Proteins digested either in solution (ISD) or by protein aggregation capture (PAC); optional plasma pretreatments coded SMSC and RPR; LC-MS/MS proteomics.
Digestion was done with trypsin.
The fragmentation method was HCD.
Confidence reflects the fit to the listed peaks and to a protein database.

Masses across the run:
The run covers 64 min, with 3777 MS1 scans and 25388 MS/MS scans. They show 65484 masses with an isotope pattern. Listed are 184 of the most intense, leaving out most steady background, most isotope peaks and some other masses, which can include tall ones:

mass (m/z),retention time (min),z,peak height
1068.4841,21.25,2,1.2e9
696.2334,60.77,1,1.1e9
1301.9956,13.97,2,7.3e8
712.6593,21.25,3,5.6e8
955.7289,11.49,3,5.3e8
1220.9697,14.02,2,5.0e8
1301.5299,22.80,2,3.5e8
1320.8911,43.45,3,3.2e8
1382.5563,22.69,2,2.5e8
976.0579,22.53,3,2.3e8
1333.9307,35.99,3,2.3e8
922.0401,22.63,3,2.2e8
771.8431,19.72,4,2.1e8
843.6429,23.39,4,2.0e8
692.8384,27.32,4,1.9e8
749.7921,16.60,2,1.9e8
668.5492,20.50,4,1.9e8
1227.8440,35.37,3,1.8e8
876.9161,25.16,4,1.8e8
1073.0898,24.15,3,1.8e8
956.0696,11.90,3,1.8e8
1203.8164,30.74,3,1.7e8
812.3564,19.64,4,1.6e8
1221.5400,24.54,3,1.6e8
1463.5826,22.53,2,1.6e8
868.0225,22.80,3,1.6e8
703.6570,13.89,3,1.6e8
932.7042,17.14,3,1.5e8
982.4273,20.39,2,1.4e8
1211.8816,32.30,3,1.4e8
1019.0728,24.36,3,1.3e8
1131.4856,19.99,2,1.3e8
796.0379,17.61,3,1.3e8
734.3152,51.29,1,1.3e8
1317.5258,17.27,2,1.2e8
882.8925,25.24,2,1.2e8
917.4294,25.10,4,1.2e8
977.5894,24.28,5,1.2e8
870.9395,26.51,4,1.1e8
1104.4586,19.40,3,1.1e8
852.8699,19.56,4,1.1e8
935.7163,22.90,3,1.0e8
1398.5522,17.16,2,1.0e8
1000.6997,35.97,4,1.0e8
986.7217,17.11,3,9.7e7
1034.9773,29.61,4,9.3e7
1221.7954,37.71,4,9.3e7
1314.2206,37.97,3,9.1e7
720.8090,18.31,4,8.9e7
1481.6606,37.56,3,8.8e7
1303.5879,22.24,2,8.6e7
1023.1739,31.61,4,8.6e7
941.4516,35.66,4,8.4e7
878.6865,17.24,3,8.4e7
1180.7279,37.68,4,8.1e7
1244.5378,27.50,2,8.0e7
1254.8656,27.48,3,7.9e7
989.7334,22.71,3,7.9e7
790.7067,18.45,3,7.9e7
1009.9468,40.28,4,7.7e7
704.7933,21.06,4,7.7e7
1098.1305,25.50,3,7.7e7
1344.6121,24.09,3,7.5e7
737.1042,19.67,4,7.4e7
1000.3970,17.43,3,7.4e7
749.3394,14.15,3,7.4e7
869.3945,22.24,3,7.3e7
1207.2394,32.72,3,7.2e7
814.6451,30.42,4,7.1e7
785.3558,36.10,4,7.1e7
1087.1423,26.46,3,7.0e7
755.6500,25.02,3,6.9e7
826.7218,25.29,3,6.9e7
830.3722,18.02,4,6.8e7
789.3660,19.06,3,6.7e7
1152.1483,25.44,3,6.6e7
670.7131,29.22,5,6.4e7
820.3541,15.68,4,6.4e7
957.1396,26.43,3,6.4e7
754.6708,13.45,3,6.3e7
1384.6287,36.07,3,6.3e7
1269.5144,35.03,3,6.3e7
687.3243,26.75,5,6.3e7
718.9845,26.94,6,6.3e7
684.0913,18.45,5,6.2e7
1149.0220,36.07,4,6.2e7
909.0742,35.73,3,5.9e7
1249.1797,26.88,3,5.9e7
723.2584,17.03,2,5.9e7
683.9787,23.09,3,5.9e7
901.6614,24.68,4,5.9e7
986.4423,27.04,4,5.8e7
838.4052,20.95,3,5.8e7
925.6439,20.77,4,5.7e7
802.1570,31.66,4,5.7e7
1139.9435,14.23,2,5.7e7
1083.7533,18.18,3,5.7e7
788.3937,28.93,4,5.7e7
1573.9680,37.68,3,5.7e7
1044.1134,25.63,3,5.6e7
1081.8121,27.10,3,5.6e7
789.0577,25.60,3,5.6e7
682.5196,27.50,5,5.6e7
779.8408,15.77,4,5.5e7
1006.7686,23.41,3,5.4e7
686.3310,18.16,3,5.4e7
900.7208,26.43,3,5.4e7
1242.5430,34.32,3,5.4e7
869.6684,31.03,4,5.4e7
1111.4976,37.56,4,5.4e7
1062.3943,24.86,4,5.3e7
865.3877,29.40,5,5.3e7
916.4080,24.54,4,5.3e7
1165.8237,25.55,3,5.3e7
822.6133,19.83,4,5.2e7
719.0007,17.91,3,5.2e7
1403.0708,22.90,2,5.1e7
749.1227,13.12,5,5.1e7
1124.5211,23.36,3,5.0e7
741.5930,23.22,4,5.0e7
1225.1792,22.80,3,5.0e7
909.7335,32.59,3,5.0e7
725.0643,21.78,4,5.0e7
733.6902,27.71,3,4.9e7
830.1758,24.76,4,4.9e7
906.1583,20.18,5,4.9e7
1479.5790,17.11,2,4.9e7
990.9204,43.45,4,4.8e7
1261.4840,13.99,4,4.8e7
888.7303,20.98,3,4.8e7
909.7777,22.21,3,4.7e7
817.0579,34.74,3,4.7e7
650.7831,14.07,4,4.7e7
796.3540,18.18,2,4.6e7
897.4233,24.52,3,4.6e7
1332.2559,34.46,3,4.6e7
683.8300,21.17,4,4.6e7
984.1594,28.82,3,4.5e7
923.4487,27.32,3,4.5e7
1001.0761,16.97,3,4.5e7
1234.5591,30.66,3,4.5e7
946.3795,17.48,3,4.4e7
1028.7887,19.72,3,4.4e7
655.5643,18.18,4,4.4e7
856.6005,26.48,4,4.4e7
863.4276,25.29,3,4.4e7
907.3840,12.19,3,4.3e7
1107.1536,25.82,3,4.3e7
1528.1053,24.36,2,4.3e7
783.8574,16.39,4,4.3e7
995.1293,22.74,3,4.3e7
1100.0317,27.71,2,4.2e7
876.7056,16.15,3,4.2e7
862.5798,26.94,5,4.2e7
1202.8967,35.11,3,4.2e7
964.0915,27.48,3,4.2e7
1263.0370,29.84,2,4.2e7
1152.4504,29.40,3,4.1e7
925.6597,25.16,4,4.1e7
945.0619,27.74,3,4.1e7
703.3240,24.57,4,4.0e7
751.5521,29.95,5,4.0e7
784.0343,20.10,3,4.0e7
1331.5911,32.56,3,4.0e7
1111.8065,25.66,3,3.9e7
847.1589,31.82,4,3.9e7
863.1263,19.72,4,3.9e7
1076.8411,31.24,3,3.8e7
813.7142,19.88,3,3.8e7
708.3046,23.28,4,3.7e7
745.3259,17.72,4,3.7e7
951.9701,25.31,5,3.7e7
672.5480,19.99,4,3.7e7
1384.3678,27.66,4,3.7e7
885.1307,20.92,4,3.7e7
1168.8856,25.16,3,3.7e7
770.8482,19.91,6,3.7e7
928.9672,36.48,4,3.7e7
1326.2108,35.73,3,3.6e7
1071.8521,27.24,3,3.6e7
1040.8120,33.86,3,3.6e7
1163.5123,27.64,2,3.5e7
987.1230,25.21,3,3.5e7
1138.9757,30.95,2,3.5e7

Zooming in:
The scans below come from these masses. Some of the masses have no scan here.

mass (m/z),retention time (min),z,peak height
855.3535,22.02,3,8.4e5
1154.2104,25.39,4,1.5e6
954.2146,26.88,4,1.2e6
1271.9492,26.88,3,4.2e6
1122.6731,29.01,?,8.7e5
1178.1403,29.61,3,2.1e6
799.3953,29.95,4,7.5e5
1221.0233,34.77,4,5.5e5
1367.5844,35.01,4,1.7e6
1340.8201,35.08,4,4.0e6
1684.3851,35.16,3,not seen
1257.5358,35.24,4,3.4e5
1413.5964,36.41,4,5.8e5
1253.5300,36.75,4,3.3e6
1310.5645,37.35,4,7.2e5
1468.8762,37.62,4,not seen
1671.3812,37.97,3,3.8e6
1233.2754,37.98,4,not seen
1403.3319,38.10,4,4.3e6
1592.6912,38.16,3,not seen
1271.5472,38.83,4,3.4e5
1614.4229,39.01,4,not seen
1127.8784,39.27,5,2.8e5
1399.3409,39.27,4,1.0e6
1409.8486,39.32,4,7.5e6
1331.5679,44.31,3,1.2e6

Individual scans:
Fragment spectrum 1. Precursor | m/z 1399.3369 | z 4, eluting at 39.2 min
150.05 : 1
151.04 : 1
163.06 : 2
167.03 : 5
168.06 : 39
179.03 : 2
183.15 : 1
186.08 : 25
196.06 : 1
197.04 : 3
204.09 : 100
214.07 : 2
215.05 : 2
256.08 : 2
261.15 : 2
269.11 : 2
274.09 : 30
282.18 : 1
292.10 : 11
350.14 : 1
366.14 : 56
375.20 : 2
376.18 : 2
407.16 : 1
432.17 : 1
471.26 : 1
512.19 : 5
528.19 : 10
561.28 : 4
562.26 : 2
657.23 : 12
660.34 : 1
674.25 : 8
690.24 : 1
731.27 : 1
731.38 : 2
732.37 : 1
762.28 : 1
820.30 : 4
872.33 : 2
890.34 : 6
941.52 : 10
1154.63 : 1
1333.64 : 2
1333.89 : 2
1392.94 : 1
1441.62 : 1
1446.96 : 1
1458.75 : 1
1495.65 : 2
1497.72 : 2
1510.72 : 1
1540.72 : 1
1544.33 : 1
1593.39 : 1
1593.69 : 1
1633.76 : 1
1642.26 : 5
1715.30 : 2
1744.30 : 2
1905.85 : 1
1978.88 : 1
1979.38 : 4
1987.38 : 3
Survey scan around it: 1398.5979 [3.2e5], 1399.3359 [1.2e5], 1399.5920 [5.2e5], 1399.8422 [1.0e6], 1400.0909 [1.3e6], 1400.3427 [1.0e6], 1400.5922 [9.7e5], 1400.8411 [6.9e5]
Best match: MHYDQSQPPYYN[+2512.8832]VTAMNVPIAVWNGGK via the M+1 peak, probable, 90%
Identified fragments:
* 261.15 = y3
* 375.20 = y4
* 561.28 = y5
* 660.34 = y6
* 731.38 = y7
* 941.52 = y9
* 471.26 = y9++
* 1154.63 = y11
* 269.11 = b2
* 432.17 = b3
* 762.28 = b6
* 890.34 = b7
* 872.33 = b7-H2O
* 168.06 = HexNAc-2H2O
* 186.08 = HexNAc-H2O
* 204.09 = HexNAc
* 274.09 = NeuAc-H2O
* 292.10 = NeuAc
* 366.14 = HexHexNAc
* 512.19 = HexHexNAcFuc
* 528.19 = Hex2HexNAc
* 657.23 = HexHexNAcNeuAc
* 1540.72 = Y0++
* 1642.26 = Y1++
* 1715.30 = Y1+Fuc++
* 1905.85 = Y4++
* 282.18 = int. PIA

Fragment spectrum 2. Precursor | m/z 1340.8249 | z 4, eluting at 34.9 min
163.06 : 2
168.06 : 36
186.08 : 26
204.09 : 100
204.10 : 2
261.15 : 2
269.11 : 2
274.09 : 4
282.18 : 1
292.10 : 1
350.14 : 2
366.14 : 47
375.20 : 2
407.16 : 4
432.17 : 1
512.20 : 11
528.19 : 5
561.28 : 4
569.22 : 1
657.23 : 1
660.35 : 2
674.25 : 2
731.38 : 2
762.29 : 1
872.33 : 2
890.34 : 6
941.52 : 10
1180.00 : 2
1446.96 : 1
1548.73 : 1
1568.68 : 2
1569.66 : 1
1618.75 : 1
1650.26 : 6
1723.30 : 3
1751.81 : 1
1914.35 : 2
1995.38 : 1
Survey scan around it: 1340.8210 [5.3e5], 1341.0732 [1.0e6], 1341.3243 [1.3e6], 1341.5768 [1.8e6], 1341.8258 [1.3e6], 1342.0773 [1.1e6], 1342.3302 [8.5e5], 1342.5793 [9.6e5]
Best match: MHYDQSQPPYYN[+2262.8143]VTAM[+15.9949]NVPIAVWNGGK via the M+1 peak, probable, 90%
Identified fragments:
* 261.15 = y3
* 375.20 = y4
* 561.28 = y5
* 660.35 = y6
* 731.38 = y7
* 941.52 = y9
* 269.11 = b2
* 432.17 = b3
* 762.29 = b6
* 890.34 = b7
* 872.33 = b7-H2O
* 168.06 = HexNAc-2H2O
* 186.08 = HexNAc-H2O
* 204.09 = HexNAc
* 274.09 = NeuAc-H2O
* 292.10 = NeuAc
* 366.14 = HexHexNAc
* 512.20 = HexHexNAcFuc
* 528.19 = Hex2HexNAc
* 657.23 = HexHexNAcNeuAc
* 1548.73 = Y0++
* 1650.26 = Y1++
* 1723.30 = Y1+Fuc++
* 1751.81 = Y2++
* 282.18 = int. PIA

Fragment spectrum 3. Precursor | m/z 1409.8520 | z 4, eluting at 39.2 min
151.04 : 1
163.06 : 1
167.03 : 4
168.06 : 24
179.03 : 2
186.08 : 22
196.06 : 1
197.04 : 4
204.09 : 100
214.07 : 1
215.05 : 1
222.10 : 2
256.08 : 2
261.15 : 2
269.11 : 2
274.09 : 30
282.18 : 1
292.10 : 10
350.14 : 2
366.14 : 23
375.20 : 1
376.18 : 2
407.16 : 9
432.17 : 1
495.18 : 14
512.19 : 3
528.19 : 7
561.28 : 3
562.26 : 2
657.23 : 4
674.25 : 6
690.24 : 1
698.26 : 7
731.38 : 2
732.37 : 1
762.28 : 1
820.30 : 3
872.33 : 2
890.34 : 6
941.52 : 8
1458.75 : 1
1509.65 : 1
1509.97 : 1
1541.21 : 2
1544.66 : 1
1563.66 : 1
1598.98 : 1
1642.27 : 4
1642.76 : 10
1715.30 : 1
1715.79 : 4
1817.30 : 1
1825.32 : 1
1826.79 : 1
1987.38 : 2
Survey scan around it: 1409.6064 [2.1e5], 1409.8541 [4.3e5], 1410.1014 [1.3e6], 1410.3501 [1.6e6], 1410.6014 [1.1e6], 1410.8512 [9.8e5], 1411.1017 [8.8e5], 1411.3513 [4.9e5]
Best match: unknown

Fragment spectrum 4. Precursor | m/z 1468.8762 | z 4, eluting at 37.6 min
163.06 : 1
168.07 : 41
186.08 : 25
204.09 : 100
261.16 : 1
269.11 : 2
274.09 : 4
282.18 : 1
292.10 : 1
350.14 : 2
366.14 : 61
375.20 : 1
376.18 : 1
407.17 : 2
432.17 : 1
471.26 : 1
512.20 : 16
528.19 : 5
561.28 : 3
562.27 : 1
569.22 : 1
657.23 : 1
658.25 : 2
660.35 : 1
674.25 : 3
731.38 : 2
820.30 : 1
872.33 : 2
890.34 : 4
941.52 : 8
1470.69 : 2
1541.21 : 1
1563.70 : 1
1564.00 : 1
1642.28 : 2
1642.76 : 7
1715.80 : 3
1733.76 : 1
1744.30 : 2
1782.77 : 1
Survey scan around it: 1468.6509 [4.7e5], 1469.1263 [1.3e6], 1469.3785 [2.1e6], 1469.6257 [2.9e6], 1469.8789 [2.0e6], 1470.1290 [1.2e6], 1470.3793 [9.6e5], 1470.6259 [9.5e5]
Best match: unidentified

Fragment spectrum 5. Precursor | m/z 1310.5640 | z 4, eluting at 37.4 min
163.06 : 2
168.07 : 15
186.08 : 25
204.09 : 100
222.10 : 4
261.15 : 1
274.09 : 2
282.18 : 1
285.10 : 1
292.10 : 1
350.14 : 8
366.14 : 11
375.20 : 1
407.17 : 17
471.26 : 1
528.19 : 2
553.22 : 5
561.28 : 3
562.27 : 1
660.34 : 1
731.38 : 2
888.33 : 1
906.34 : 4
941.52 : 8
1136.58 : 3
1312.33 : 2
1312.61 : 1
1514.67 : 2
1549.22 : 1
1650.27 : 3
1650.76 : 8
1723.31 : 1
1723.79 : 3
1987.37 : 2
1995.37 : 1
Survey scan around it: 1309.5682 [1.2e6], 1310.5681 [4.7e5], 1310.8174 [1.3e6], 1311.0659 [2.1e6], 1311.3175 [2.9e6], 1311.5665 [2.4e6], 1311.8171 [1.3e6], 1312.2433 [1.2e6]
Best match: not identified

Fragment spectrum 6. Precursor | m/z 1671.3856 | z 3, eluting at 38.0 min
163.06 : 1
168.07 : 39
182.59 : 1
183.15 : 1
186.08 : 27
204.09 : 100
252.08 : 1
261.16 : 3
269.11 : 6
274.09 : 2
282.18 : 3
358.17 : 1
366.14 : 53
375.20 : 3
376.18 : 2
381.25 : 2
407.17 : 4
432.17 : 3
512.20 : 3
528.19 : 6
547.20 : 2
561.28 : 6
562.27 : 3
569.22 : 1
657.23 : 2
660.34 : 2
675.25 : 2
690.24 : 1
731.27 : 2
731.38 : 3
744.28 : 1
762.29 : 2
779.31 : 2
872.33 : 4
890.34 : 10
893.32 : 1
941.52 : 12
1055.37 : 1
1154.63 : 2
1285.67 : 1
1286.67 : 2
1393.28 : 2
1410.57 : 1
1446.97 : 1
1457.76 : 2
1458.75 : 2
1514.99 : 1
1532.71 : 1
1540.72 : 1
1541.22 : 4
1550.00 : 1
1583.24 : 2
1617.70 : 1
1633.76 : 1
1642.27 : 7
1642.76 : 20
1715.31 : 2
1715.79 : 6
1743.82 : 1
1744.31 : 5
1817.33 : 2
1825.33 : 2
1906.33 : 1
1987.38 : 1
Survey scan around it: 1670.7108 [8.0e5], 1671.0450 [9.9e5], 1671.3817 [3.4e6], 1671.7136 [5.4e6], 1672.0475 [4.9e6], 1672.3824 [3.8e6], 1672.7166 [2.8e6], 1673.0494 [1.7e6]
Best match: no confident match

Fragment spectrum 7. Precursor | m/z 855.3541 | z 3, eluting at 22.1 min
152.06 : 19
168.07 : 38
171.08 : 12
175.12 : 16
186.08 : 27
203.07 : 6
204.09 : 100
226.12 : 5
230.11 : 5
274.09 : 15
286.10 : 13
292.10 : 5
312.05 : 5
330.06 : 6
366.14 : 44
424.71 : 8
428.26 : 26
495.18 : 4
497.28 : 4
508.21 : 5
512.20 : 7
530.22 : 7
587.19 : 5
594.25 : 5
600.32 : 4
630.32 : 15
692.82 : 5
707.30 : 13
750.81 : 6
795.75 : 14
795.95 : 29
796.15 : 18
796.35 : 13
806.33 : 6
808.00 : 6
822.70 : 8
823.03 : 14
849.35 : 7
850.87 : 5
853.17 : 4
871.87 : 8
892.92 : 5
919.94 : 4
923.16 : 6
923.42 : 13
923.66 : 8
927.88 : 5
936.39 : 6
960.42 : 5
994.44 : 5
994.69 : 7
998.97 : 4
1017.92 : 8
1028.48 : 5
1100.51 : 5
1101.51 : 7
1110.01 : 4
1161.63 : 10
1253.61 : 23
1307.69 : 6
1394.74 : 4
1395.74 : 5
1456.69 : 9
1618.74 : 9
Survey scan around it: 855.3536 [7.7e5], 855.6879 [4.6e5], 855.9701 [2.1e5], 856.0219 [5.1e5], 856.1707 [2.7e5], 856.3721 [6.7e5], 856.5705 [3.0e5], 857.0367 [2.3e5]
Best match: AASDGQYENQSPEATS[+79.9663]PRS[+79.9663]PGVR, probable, 95%
Identified fragments:
* 175.12 = y1
* 428.26 = y4
* 424.71 = y7++
* 508.21 = y8++
* 594.25 = y10++
* 707.30 = y12++
* 750.81 = y13++
* 871.87 = y15++
* 936.39 = y16++
* 1017.92 = y17++
* 808.00 = y21+++
* 230.11 = b3
* 530.22 = b6
* 497.28 = y5-H3PO4
* 806.33 = y14-NH3++
* 927.88 = y16-NH3++
* 822.70 = precursor-H3PO4+++
* 849.35 = precursor-H2O+++
* 823.03 = precursor-H3PO4+++ 13C

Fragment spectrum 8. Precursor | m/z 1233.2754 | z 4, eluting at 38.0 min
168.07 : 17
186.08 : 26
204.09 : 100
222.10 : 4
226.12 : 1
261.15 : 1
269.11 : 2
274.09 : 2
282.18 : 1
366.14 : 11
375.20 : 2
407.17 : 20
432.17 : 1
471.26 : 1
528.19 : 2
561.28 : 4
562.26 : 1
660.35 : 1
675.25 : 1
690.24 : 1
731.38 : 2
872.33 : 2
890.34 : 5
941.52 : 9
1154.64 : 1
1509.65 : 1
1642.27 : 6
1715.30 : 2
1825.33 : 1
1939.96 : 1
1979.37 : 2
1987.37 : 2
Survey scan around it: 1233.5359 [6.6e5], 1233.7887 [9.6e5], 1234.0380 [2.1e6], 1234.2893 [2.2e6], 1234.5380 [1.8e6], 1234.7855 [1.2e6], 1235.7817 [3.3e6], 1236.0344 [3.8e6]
Best match: MHYDQSQPPYYN[+1848.6392]VTAMNVPIAVWNGGK via the M+1 peak, probable, 90%
Identified fragments:
* 261.15 = y3
* 375.20 = y4
* 561.28 = y5
* 660.35 = y6
* 731.38 = y7
* 941.52 = y9
* 471.26 = y9++
* 1154.64 = y11
* 269.11 = b2
* 432.17 = b3
* 675.25 = b5
* 890.34 = b7
* 872.33 = b7-H2O
* 168.07 = HexNAc-2H2O
* 186.08 = HexNAc-H2O
* 204.09 = HexNAc
* 366.14 = HexHexNAc
* 528.19 = Hex2HexNAc
* 1642.27 = Y1++
* 1715.30 = Y1+Fuc++
* 226.12 = int. QP
* 282.18 = int. PIA

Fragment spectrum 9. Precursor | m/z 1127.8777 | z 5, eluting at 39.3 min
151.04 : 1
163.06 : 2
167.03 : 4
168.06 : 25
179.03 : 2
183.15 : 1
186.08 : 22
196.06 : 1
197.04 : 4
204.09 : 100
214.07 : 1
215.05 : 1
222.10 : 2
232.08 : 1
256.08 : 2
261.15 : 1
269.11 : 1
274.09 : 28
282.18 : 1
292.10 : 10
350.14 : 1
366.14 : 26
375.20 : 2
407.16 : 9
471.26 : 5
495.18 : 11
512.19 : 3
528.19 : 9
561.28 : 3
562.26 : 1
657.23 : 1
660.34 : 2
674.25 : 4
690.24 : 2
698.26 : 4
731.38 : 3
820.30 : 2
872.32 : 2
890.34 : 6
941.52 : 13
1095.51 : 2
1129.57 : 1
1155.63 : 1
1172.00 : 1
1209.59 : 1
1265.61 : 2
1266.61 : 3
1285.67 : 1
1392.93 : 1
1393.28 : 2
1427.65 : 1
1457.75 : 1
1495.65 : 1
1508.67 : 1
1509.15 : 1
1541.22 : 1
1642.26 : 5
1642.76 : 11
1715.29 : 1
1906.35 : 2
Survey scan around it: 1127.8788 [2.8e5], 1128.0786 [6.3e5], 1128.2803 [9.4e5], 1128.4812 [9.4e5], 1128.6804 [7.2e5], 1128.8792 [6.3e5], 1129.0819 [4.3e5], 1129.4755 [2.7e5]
Best match: MHYDQSQPPYYN[+2553.9097]VTAMNVPIAVWNGGK via the M+1 peak, probable, 90%
Identified fragments:
* 261.15 = y3
* 375.20 = y4
* 561.28 = y5
* 660.34 = y6
* 731.38 = y7
* 941.52 = y9
* 471.26 = y9++
* 1285.67 = y12
* 1457.75 = y14
* 269.11 = b2
* 890.34 = b7
* 168.06 = HexNAc-2H2O
* 186.08 = HexNAc-H2O
* 204.09 = HexNAc
* 274.09 = NeuAc-H2O
* 292.10 = NeuAc
* 366.14 = HexHexNAc
* 512.19 = HexHexNAcFuc
* 528.19 = Hex2HexNAc
* 657.23 = HexHexNAcNeuAc
* 1642.26 = Y1++
* 1715.29 = Y1+Fuc++
* 282.18 = int. PIA
* 1642.76 = Y1++ 13C

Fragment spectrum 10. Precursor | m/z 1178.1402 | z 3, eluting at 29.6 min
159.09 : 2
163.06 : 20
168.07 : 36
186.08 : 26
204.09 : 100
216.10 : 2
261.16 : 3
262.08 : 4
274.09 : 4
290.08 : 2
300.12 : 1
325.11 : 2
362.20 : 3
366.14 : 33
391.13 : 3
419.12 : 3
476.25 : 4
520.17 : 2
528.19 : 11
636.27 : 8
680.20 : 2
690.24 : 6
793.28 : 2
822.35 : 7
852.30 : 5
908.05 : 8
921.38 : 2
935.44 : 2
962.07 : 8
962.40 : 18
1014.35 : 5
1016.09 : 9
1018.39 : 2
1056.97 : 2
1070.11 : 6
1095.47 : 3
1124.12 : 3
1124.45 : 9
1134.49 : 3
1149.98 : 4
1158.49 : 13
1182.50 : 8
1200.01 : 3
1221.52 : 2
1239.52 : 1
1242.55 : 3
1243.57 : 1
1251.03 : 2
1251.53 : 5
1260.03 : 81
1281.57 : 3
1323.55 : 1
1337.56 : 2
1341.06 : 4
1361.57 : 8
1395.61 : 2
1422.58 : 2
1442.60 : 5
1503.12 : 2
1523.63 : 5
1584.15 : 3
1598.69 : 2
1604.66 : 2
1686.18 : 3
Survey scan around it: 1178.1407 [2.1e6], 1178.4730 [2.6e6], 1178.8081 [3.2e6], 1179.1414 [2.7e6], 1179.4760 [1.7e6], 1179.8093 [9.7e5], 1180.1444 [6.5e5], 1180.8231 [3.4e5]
Best match: TC[+57.0215]EEC[+57.0215]LKN[+1216.4229]VSC[+57.0215]LWC[+57.0215]NTNK, probable, 90%
Identified fragments:
* 261.16 = y2
* 362.20 = y3
* 476.25 = y4
* 636.27 = y5
* 822.35 = y6
* 935.44 = y7
* 1095.47 = y8
* 1182.50 = y9
* 1281.57 = y10
* 1395.61 = y11
* 262.08 = b2
* 391.13 = b3
* 520.17 = b4
* 680.20 = b5
* 793.28 = b6
* 921.38 = b7
* 1134.49 = b9
* 1221.52 = b10
* 1018.39 = b8-NH3
* 168.07 = HexNAc-2H2O
* 186.08 = HexNAc-H2O
* 204.09 = HexNAc
* 366.14 = HexHexNAc
* 528.19 = Hex2HexNAc
* 908.05 = Y2+++
* 962.07 = Y3+++
* 1016.09 = Y4+++
* 1070.11 = Y5+++
* 1158.49 = Y0++
* 1260.03 = Y1++
* 1361.57 = Y2++
* 1442.60 = Y3++
* 1523.63 = Y4++
* 1604.66 = Y5++
* 216.10 = int. NT
* 290.08 = int. C[+57.0215]E
* 419.12 = int. C[+57.0215]EE
* 159.09 = W immonium
* 962.40 = Y3+++ 13C

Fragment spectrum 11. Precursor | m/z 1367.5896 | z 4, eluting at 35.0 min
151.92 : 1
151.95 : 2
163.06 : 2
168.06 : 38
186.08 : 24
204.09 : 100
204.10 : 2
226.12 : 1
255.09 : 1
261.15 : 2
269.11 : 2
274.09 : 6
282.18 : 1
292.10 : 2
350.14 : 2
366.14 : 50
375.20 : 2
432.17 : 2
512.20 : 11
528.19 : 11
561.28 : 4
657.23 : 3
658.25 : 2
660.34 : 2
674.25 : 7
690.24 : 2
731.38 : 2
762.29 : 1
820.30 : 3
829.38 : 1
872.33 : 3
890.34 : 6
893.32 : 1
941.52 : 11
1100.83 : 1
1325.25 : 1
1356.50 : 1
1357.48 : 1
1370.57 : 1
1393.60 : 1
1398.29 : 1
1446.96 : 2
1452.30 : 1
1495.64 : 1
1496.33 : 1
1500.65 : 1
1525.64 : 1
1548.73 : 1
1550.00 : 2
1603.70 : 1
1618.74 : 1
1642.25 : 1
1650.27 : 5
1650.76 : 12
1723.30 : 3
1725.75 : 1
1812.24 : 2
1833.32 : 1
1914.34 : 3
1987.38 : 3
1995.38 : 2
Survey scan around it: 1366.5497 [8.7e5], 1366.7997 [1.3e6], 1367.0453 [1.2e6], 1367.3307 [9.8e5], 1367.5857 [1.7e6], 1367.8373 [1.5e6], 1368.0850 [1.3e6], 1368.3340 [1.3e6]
Best match: none found

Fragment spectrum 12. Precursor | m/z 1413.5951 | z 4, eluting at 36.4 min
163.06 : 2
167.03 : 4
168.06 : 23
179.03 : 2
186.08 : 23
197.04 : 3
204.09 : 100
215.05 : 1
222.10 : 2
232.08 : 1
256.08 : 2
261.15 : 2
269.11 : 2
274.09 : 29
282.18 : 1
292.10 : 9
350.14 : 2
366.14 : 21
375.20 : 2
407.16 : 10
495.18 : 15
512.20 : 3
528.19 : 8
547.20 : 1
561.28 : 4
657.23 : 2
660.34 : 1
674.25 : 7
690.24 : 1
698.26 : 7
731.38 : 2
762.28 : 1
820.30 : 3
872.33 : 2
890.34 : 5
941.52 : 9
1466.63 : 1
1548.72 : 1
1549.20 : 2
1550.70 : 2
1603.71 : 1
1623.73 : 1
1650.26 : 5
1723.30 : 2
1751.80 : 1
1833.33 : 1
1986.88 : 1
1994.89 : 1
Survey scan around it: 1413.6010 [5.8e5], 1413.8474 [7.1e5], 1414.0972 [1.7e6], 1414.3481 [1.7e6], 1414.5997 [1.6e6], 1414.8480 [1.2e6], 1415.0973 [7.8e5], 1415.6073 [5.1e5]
Best match: MHYDQSQPPYYN[+2553.9097]VTAM[+15.9949]NVPIAVWNGGK via the M+1 peak, probable, 90%
Identified fragments:
* 261.15 = y3
* 375.20 = y4
* 561.28 = y5
* 660.34 = y6
* 731.38 = y7
* 941.52 = y9
* 269.11 = b2
* 547.20 = b4
* 762.28 = b6
* 890.34 = b7
* 872.33 = b7-H2O
* 168.06 = HexNAc-2H2O
* 186.08 = HexNAc-H2O
* 204.09 = HexNAc
* 274.09 = NeuAc-H2O
* 292.10 = NeuAc
* 366.14 = HexHexNAc
* 512.20 = HexHexNAcFuc
* 528.19 = Hex2HexNAc
* 657.23 = HexHexNAcNeuAc
* 1548.72 = Y0++
* 1650.26 = Y1++
* 1723.30 = Y1+Fuc++
* 1751.80 = Y2++
* 282.18 = int. PIA

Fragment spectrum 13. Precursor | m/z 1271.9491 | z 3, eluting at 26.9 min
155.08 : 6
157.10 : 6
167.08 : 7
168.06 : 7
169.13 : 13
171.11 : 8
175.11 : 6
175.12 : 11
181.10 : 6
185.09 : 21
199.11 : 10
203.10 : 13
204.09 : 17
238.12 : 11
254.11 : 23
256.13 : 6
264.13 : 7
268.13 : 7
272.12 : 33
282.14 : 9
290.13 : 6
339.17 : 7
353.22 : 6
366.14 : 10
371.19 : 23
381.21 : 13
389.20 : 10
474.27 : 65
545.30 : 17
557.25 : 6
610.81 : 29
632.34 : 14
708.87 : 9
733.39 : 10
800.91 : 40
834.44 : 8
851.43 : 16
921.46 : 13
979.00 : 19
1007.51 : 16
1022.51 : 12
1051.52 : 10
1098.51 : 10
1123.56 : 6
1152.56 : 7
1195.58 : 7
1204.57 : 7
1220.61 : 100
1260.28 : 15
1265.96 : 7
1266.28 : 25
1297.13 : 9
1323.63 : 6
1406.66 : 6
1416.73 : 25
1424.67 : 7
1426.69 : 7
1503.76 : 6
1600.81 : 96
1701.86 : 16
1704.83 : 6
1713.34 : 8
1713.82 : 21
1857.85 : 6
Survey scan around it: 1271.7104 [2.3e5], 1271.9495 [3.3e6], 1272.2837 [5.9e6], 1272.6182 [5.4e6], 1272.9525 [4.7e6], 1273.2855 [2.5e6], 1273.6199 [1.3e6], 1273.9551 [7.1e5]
Best match: TTSVPTSSTTSTATTSTTSGPGTTPSPVPTTSTTSAPTTR, secure, 99%
Identified fragments:
* 175.12 = y1
* 474.27 = y4
* 545.30 = y5
* 632.34 = y6
* 733.39 = y7
* 921.46 = y9
* 1022.51 = y10
* 1123.56 = y11
* 1220.61 = y12
* 610.81 = y12++
* 1416.73 = y14
* 708.87 = y14++
* 1503.76 = y15
* 1600.81 = y16
* 800.91 = y16++
* 1701.86 = y17
* 851.43 = y17++
* 979.00 = y20++
* 1007.51 = y21++
* 1195.58 = y25++
* 203.10 = b2
* 290.13 = b3
* 389.20 = b4
* 1323.63 = b14
* 1424.67 = b15
* 1857.85 = b20
* 185.09 = b2-H2O
* 272.12 = b3-H2O
* 371.19 = b4-H2O
* 1204.57 = b13-H2O
* 1406.66 = b15-H2O
* 175.11 = a2
* 1266.28 = precursor-NH3+++
* 155.08 = int. GP
* 171.11 = int. PT-CO
* 181.10 = int. PT-H2O
* 199.11 = int. PT
* 238.12 = int. PGT-H2O
* 256.13 = int. PGT
* 264.13 = int. PSP-H2O
* 282.14 = int. PSP
* 381.21 = int. PSPV

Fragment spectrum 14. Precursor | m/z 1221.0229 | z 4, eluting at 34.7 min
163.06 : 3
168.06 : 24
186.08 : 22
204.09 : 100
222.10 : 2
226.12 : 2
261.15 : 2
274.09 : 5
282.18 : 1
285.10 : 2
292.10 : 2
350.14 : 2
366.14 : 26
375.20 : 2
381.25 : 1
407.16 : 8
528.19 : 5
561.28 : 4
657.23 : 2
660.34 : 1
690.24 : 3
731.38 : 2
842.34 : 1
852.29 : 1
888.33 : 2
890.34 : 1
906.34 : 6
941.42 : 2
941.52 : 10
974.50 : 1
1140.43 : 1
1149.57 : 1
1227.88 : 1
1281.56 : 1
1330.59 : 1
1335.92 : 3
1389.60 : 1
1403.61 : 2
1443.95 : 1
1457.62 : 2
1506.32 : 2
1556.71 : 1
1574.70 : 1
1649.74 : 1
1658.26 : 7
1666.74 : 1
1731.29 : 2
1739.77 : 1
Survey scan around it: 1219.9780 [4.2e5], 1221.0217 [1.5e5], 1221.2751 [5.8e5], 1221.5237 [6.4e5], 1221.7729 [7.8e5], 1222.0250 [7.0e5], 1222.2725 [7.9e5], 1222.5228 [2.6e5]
Best match: no reliable match

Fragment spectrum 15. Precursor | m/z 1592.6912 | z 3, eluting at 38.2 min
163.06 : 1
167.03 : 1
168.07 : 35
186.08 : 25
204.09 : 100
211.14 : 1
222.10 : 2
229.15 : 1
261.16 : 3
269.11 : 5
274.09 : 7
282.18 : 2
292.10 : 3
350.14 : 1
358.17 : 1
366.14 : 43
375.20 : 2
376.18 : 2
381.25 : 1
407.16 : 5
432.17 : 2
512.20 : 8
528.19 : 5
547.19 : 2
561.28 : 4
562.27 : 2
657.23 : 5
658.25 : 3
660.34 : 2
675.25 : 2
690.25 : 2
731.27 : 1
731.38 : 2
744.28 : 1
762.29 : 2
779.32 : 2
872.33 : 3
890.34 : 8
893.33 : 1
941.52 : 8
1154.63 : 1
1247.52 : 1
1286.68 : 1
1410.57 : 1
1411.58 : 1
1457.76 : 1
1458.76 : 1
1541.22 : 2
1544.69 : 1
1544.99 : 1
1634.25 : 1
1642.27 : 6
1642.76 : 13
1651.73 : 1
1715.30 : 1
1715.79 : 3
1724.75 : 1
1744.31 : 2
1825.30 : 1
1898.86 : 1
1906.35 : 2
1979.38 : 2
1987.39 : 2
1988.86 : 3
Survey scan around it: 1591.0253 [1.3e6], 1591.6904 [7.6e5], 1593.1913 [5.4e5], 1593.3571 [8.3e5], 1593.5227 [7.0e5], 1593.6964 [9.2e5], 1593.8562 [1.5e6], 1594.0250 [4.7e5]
Best match: MHYDQSQPPYYN[+1694.6027]VTAMNVPIAVWNGGK via the M+1 peak, probable, 90%
Identified fragments:
* 261.16 = y3
* 375.20 = y4
* 561.28 = y5
* 660.34 = y6
* 731.38 = y7
* 941.52 = y9
* 1154.63 = y11
* 1457.76 = y14
* 269.11 = b2
* 432.17 = b3
* 547.19 = b4
* 675.25 = b5
* 762.29 = b6
* 890.34 = b7
* 1247.52 = b10
* 1410.57 = b11
* 358.17 = y4-NH3
* 744.28 = b6-H2O
* 872.33 = b7-H2O
* 168.07 = HexNAc-2H2O
* 186.08 = HexNAc-H2O
* 204.09 = HexNAc
* 274.09 = NeuAc-H2O
* 292.10 = NeuAc
* 366.14 = HexHexNAc
* 512.20 = HexHexNAcFuc
* 528.19 = Hex2HexNAc
* 657.23 = HexHexNAcNeuAc
* 1642.27 = Y1++
* 1715.30 = Y1+Fuc++
* 211.14 = int. PI
* 282.18 = int. PIA
* 381.25 = int. VPIA
* 1411.58 = b11 13C
* 1458.76 = y14 13C
* 1642.76 = Y1++ 13C
* 1715.79 = Y1+Fuc++ 13C

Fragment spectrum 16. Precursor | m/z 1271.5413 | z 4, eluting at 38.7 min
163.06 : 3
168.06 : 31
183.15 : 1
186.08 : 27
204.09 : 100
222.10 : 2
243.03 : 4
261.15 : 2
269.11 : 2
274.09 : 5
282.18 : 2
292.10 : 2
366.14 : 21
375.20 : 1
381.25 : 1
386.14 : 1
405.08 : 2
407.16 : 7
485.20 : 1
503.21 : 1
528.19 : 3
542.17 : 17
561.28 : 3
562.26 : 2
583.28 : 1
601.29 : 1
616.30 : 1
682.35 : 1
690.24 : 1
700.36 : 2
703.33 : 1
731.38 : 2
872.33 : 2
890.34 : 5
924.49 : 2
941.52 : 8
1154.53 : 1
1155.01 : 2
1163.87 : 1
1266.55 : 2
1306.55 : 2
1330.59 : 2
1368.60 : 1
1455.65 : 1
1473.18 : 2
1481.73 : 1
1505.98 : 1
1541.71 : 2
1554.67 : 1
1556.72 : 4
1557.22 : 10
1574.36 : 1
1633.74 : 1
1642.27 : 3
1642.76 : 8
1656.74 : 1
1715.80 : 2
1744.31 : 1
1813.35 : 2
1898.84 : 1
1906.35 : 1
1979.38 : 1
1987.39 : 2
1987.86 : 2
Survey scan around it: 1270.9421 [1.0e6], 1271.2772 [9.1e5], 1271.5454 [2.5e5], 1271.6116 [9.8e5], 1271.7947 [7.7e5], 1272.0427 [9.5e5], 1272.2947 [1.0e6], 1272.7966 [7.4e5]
Best match: unknown

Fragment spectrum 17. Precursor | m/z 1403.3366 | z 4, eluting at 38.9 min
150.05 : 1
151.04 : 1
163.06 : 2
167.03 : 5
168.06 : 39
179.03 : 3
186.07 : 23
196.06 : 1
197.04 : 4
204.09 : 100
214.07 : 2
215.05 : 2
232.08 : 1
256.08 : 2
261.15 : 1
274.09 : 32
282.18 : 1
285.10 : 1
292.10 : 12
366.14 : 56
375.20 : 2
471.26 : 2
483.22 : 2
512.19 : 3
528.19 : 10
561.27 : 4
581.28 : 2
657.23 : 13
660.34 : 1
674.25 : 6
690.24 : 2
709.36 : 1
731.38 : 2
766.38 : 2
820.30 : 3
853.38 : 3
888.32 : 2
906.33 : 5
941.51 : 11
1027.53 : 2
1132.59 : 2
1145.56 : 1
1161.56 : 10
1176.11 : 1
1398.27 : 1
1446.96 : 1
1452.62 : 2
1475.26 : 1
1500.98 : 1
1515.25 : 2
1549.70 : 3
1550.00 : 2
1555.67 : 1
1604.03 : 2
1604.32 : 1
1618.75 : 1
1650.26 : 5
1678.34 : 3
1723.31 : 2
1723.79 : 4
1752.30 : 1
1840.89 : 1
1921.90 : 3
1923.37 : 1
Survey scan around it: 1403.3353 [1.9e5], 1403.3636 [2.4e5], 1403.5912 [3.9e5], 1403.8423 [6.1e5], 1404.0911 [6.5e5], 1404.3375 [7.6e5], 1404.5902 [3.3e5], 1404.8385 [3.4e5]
Best match: none found

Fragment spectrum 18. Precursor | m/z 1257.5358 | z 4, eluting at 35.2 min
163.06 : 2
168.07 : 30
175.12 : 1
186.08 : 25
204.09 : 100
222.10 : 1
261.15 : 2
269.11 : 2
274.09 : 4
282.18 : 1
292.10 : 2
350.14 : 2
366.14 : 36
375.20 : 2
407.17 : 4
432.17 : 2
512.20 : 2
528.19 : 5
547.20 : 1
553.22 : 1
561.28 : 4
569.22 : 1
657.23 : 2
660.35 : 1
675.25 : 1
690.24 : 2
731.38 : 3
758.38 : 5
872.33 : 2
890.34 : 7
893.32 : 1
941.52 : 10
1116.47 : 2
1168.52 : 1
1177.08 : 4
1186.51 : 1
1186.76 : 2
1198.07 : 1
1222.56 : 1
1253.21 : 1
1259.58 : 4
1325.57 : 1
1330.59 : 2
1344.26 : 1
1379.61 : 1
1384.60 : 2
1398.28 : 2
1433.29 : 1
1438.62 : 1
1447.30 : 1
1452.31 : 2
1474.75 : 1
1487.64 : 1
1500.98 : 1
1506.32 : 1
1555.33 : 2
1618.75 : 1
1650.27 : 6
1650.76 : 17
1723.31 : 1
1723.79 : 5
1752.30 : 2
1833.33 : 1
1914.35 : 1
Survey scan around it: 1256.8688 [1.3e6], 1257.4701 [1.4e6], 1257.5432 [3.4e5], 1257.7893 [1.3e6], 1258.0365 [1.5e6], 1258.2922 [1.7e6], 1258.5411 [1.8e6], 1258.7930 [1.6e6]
Best match: not identified

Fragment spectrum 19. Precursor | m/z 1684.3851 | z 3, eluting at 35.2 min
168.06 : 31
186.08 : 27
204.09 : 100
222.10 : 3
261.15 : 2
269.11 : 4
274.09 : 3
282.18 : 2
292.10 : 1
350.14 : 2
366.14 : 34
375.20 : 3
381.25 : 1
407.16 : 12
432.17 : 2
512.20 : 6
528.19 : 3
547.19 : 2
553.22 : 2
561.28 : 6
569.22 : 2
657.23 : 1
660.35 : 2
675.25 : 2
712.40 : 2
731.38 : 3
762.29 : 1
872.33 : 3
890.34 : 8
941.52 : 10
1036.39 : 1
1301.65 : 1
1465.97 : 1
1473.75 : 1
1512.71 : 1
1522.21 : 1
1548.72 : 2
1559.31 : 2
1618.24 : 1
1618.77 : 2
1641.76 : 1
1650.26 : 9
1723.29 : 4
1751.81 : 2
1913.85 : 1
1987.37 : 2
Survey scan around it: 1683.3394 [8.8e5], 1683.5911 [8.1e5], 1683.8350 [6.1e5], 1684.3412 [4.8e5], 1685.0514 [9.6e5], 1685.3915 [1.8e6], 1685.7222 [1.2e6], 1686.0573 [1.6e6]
Best match: MHYDQSQPPYYNVTAM[+15.9949]NVPIAVWNGGK, glycosylated (about 1955 Da of glycan, composition uncertain), probable, 90%
Identified fragments:
* 261.15 = y3
* 375.20 = y4
* 561.28 = y5
* 660.35 = y6
* 731.38 = y7
* 941.52 = y9
* 1473.75 = y14
* 269.11 = b2
* 432.17 = b3
* 547.19 = b4
* 675.25 = b5
* 762.29 = b6
* 890.34 = b7
* 872.33 = b7-H2O
* 168.06 = HexNAc-2H2O
* 186.08 = HexNAc-H2O
* 204.09 = HexNAc
* 274.09 = NeuAc-H2O
* 292.10 = NeuAc
* 366.14 = HexHexNAc
* 528.19 = Hex2HexNAc
* 657.23 = HexHexNAcNeuAc
* 1548.72 = Y0++
* 1650.26 = Y1++
* 1751.81 = Y2++
* 1913.85 = Y4++
* 282.18 = int. PIA
* 381.25 = int. VPIA

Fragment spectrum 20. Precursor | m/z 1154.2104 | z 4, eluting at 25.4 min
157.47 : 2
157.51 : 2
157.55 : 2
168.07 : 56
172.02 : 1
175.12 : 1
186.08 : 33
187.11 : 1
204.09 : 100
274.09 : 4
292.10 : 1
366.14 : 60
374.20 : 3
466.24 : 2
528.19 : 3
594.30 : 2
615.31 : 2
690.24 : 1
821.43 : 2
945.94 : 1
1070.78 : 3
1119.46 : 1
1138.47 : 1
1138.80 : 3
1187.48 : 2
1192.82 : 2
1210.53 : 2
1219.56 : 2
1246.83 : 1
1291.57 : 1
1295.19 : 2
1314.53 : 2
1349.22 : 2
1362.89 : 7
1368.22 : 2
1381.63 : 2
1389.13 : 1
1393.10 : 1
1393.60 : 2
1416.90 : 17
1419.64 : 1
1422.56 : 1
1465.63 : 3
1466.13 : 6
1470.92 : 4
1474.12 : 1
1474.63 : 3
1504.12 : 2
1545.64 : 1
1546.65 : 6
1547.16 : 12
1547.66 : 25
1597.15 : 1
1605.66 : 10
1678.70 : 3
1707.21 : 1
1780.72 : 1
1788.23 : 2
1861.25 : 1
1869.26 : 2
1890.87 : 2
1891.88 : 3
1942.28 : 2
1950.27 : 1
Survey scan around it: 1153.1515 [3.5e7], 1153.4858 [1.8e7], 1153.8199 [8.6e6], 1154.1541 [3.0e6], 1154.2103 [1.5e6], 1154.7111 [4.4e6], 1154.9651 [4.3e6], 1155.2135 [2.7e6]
Best match: DVDEC[+57.0215]ALGTHNC[+57.0215]SEAETC[+57.0215]HNIQGSFR with an N-glycan of about 1607 Da, composition not settled, probable, 90%
Identified fragments:
* 175.12 = y1
* 466.24 = y4
* 594.30 = y5
* 821.43 = y7
* 1219.56 = y10
* 1419.64 = y12
* 690.24 = b6
* 187.11 = a2
* 168.07 = HexNAc-2H2O
* 186.08 = HexNAc-H2O
* 204.09 = HexNAc
* 366.14 = HexHexNAc
* 528.19 = Hex2HexNAc
* 1070.78 = Y1+++
* 1119.46 = Y1+Fuc+++
* 1138.47 = Y2+++
* 1504.12 = Y0++
* 1605.66 = Y1++
* 1678.70 = Y1+Fuc++
* 1707.21 = Y2++
* 1788.23 = Y3++
* 1869.26 = Y4++
* 1950.27 = Y5++
* 1138.80 = Y2+++ 13C

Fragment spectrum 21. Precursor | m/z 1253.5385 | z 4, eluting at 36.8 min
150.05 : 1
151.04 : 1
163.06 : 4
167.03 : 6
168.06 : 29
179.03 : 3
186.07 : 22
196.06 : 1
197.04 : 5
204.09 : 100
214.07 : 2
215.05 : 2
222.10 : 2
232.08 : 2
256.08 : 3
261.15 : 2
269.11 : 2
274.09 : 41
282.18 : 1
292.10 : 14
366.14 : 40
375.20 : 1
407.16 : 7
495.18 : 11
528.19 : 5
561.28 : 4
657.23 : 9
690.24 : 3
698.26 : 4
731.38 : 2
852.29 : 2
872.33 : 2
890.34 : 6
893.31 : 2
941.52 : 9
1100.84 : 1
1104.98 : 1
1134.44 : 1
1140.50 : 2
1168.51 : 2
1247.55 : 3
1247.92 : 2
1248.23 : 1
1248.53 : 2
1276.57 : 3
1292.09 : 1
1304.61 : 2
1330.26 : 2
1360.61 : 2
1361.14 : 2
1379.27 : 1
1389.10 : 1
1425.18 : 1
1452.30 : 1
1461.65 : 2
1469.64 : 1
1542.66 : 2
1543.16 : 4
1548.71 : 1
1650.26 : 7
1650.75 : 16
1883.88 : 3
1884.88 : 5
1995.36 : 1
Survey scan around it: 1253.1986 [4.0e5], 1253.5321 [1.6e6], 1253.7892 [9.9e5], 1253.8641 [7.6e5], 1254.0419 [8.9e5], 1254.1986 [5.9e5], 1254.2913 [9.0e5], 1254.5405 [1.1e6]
Best match: MHYDQSQPPYYN[+1913.6770]VTAM[+15.9949]NVPIAVWNGGK via the M+1 peak, probable, 90%
Identified fragments:
* 261.15 = y3
* 375.20 = y4
* 561.28 = y5
* 731.38 = y7
* 941.52 = y9
* 269.11 = b2
* 890.34 = b7
* 872.33 = b7-H2O
* 168.06 = HexNAc-2H2O
* 186.07 = HexNAc-H2O
* 204.09 = HexNAc
* 274.09 = NeuAc-H2O
* 292.10 = NeuAc
* 366.14 = HexHexNAc
* 528.19 = Hex2HexNAc
* 657.23 = HexHexNAcNeuAc
* 1330.26 = Y5+++
* 1548.71 = Y0++
* 1650.26 = Y1++
* 282.18 = int. PIA
* 1650.75 = Y1++ 13C

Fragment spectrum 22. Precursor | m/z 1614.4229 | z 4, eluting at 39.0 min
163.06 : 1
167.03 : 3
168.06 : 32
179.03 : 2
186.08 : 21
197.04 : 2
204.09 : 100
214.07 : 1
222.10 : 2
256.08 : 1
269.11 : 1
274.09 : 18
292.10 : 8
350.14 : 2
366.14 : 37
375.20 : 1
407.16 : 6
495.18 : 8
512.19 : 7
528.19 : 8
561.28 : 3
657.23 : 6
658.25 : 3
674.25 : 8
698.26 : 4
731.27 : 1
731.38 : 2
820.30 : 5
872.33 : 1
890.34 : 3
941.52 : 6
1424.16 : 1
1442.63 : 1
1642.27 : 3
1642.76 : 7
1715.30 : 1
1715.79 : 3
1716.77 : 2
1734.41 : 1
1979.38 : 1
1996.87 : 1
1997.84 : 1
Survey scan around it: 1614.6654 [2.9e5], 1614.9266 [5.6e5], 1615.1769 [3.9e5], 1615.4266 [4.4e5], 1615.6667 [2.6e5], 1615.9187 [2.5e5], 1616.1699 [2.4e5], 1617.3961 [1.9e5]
Best match: no peptide assigned

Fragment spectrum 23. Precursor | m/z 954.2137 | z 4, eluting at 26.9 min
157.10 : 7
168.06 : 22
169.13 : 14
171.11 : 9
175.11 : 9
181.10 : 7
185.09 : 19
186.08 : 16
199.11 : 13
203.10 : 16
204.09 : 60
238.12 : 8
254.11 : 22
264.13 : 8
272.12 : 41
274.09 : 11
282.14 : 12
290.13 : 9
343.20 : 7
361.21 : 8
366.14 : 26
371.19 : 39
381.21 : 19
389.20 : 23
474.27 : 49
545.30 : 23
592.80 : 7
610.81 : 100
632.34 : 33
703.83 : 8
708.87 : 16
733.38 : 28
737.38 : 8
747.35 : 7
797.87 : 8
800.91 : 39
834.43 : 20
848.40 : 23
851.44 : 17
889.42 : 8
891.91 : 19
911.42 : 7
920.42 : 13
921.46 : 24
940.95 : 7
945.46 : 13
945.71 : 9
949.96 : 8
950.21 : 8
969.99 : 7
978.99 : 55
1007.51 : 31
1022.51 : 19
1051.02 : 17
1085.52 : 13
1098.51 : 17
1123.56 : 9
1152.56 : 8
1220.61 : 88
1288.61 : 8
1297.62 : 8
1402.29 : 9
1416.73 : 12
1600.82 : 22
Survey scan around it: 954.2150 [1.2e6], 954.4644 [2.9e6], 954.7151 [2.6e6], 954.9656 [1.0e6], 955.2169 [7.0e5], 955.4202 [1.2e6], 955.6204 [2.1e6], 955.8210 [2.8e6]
The same neutral mass as scan 13, in a different charge state and at about the same time. Shared peaks include that scan's y12++, y14, y14++, y16, y16++, y17++, y20++ and y21++.
Best match: TTSVPTSSTTSTATTSTTSGPGTTPSPVPTTSTTSAPTTR, probable, 90%
Identified fragments:
* 474.27 = y4
* 545.30 = y5
* 632.34 = y6
* 733.38 = y7
* 834.43 = y8
* 921.46 = y9
* 1022.51 = y10
* 1123.56 = y11
* 1220.61 = y12
* 610.81 = y12++
* 1416.73 = y14
* 708.87 = y14++
* 1600.82 = y16
* 800.91 = y16++
* 851.44 = y17++
* 978.99 = y20++
* 1007.51 = y21++
* 1051.02 = y22++
* 203.10 = b2
* 290.13 = b3
* 389.20 = b4
* 969.99 = y20-H2O++
* 185.09 = b2-H2O
* 272.12 = b3-H2O
* 371.19 = b4-H2O
* 175.11 = a2
* 361.21 = a4
* 949.96 = precursor-NH3++++
* 171.11 = int. PT-CO
* 181.10 = int. PT-H2O
* 199.11 = int. PT
* 264.13 = int. PSP-H2O
* 282.14 = int. PSP
* 381.21 = int. PSPV
* 950.21 = precursor-NH3++++ 13C

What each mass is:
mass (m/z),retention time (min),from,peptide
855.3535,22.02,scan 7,AASDGQYENQSPEATS[+79.9663]PRS[+79.9663]PGVR
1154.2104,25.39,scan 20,DVDEC[+57.0215]ALGTHNC[+57.0215]SEAETC[+57.0215]HNIQGSFR plus an N-glycan near 1607 Da; its composition is open
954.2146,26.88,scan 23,TTSVPTSSTTSTATTSTTSGPGTTPSPVPTTSTTSAPTTR
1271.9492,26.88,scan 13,TTSVPTSSTTSTATTSTTSGPGTTPSPVPTTSTTSAPTTR
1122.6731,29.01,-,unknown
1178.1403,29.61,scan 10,TC[+57.0215]EEC[+57.0215]LKN[+1216.4229]VSC[+57.0215]LWC[+57.0215]NTNK
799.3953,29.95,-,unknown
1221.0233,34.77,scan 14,unknown
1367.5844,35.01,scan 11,unknown
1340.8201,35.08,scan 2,MHYDQSQPPYYN[+2262.8143]VTAM[+15.9949]NVPIAVWNGGK via the M+1 peak
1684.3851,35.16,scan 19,"MHYDQSQPPYYNVTAM[+15.9949]NVPIAVWNGGK, glycosylated (about 1955 Da of glycan, composition uncertain)"
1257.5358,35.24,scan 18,unknown
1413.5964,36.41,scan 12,MHYDQSQPPYYN[+2553.9097]VTAM[+15.9949]NVPIAVWNGGK via the M+1 peak
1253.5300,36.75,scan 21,MHYDQSQPPYYN[+1913.6770]VTAM[+15.9949]NVPIAVWNGGK via the M+1 peak
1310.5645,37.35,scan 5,unknown
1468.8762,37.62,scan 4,unknown
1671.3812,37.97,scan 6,unknown
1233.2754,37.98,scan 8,MHYDQSQPPYYN[+1848.6392]VTAMNVPIAVWNGGK via the M+1 peak
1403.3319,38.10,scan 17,unknown
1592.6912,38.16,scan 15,MHYDQSQPPYYN[+1694.6027]VTAMNVPIAVWNGGK via the M+1 peak
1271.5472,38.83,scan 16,unknown
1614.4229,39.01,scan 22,unknown
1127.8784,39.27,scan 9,MHYDQSQPPYYN[+2553.9097]VTAMNVPIAVWNGGK via the M+1 peak
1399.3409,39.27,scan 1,MHYDQSQPPYYN[+2512.8832]VTAMNVPIAVWNGGK via the M+1 peak
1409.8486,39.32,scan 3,unknown
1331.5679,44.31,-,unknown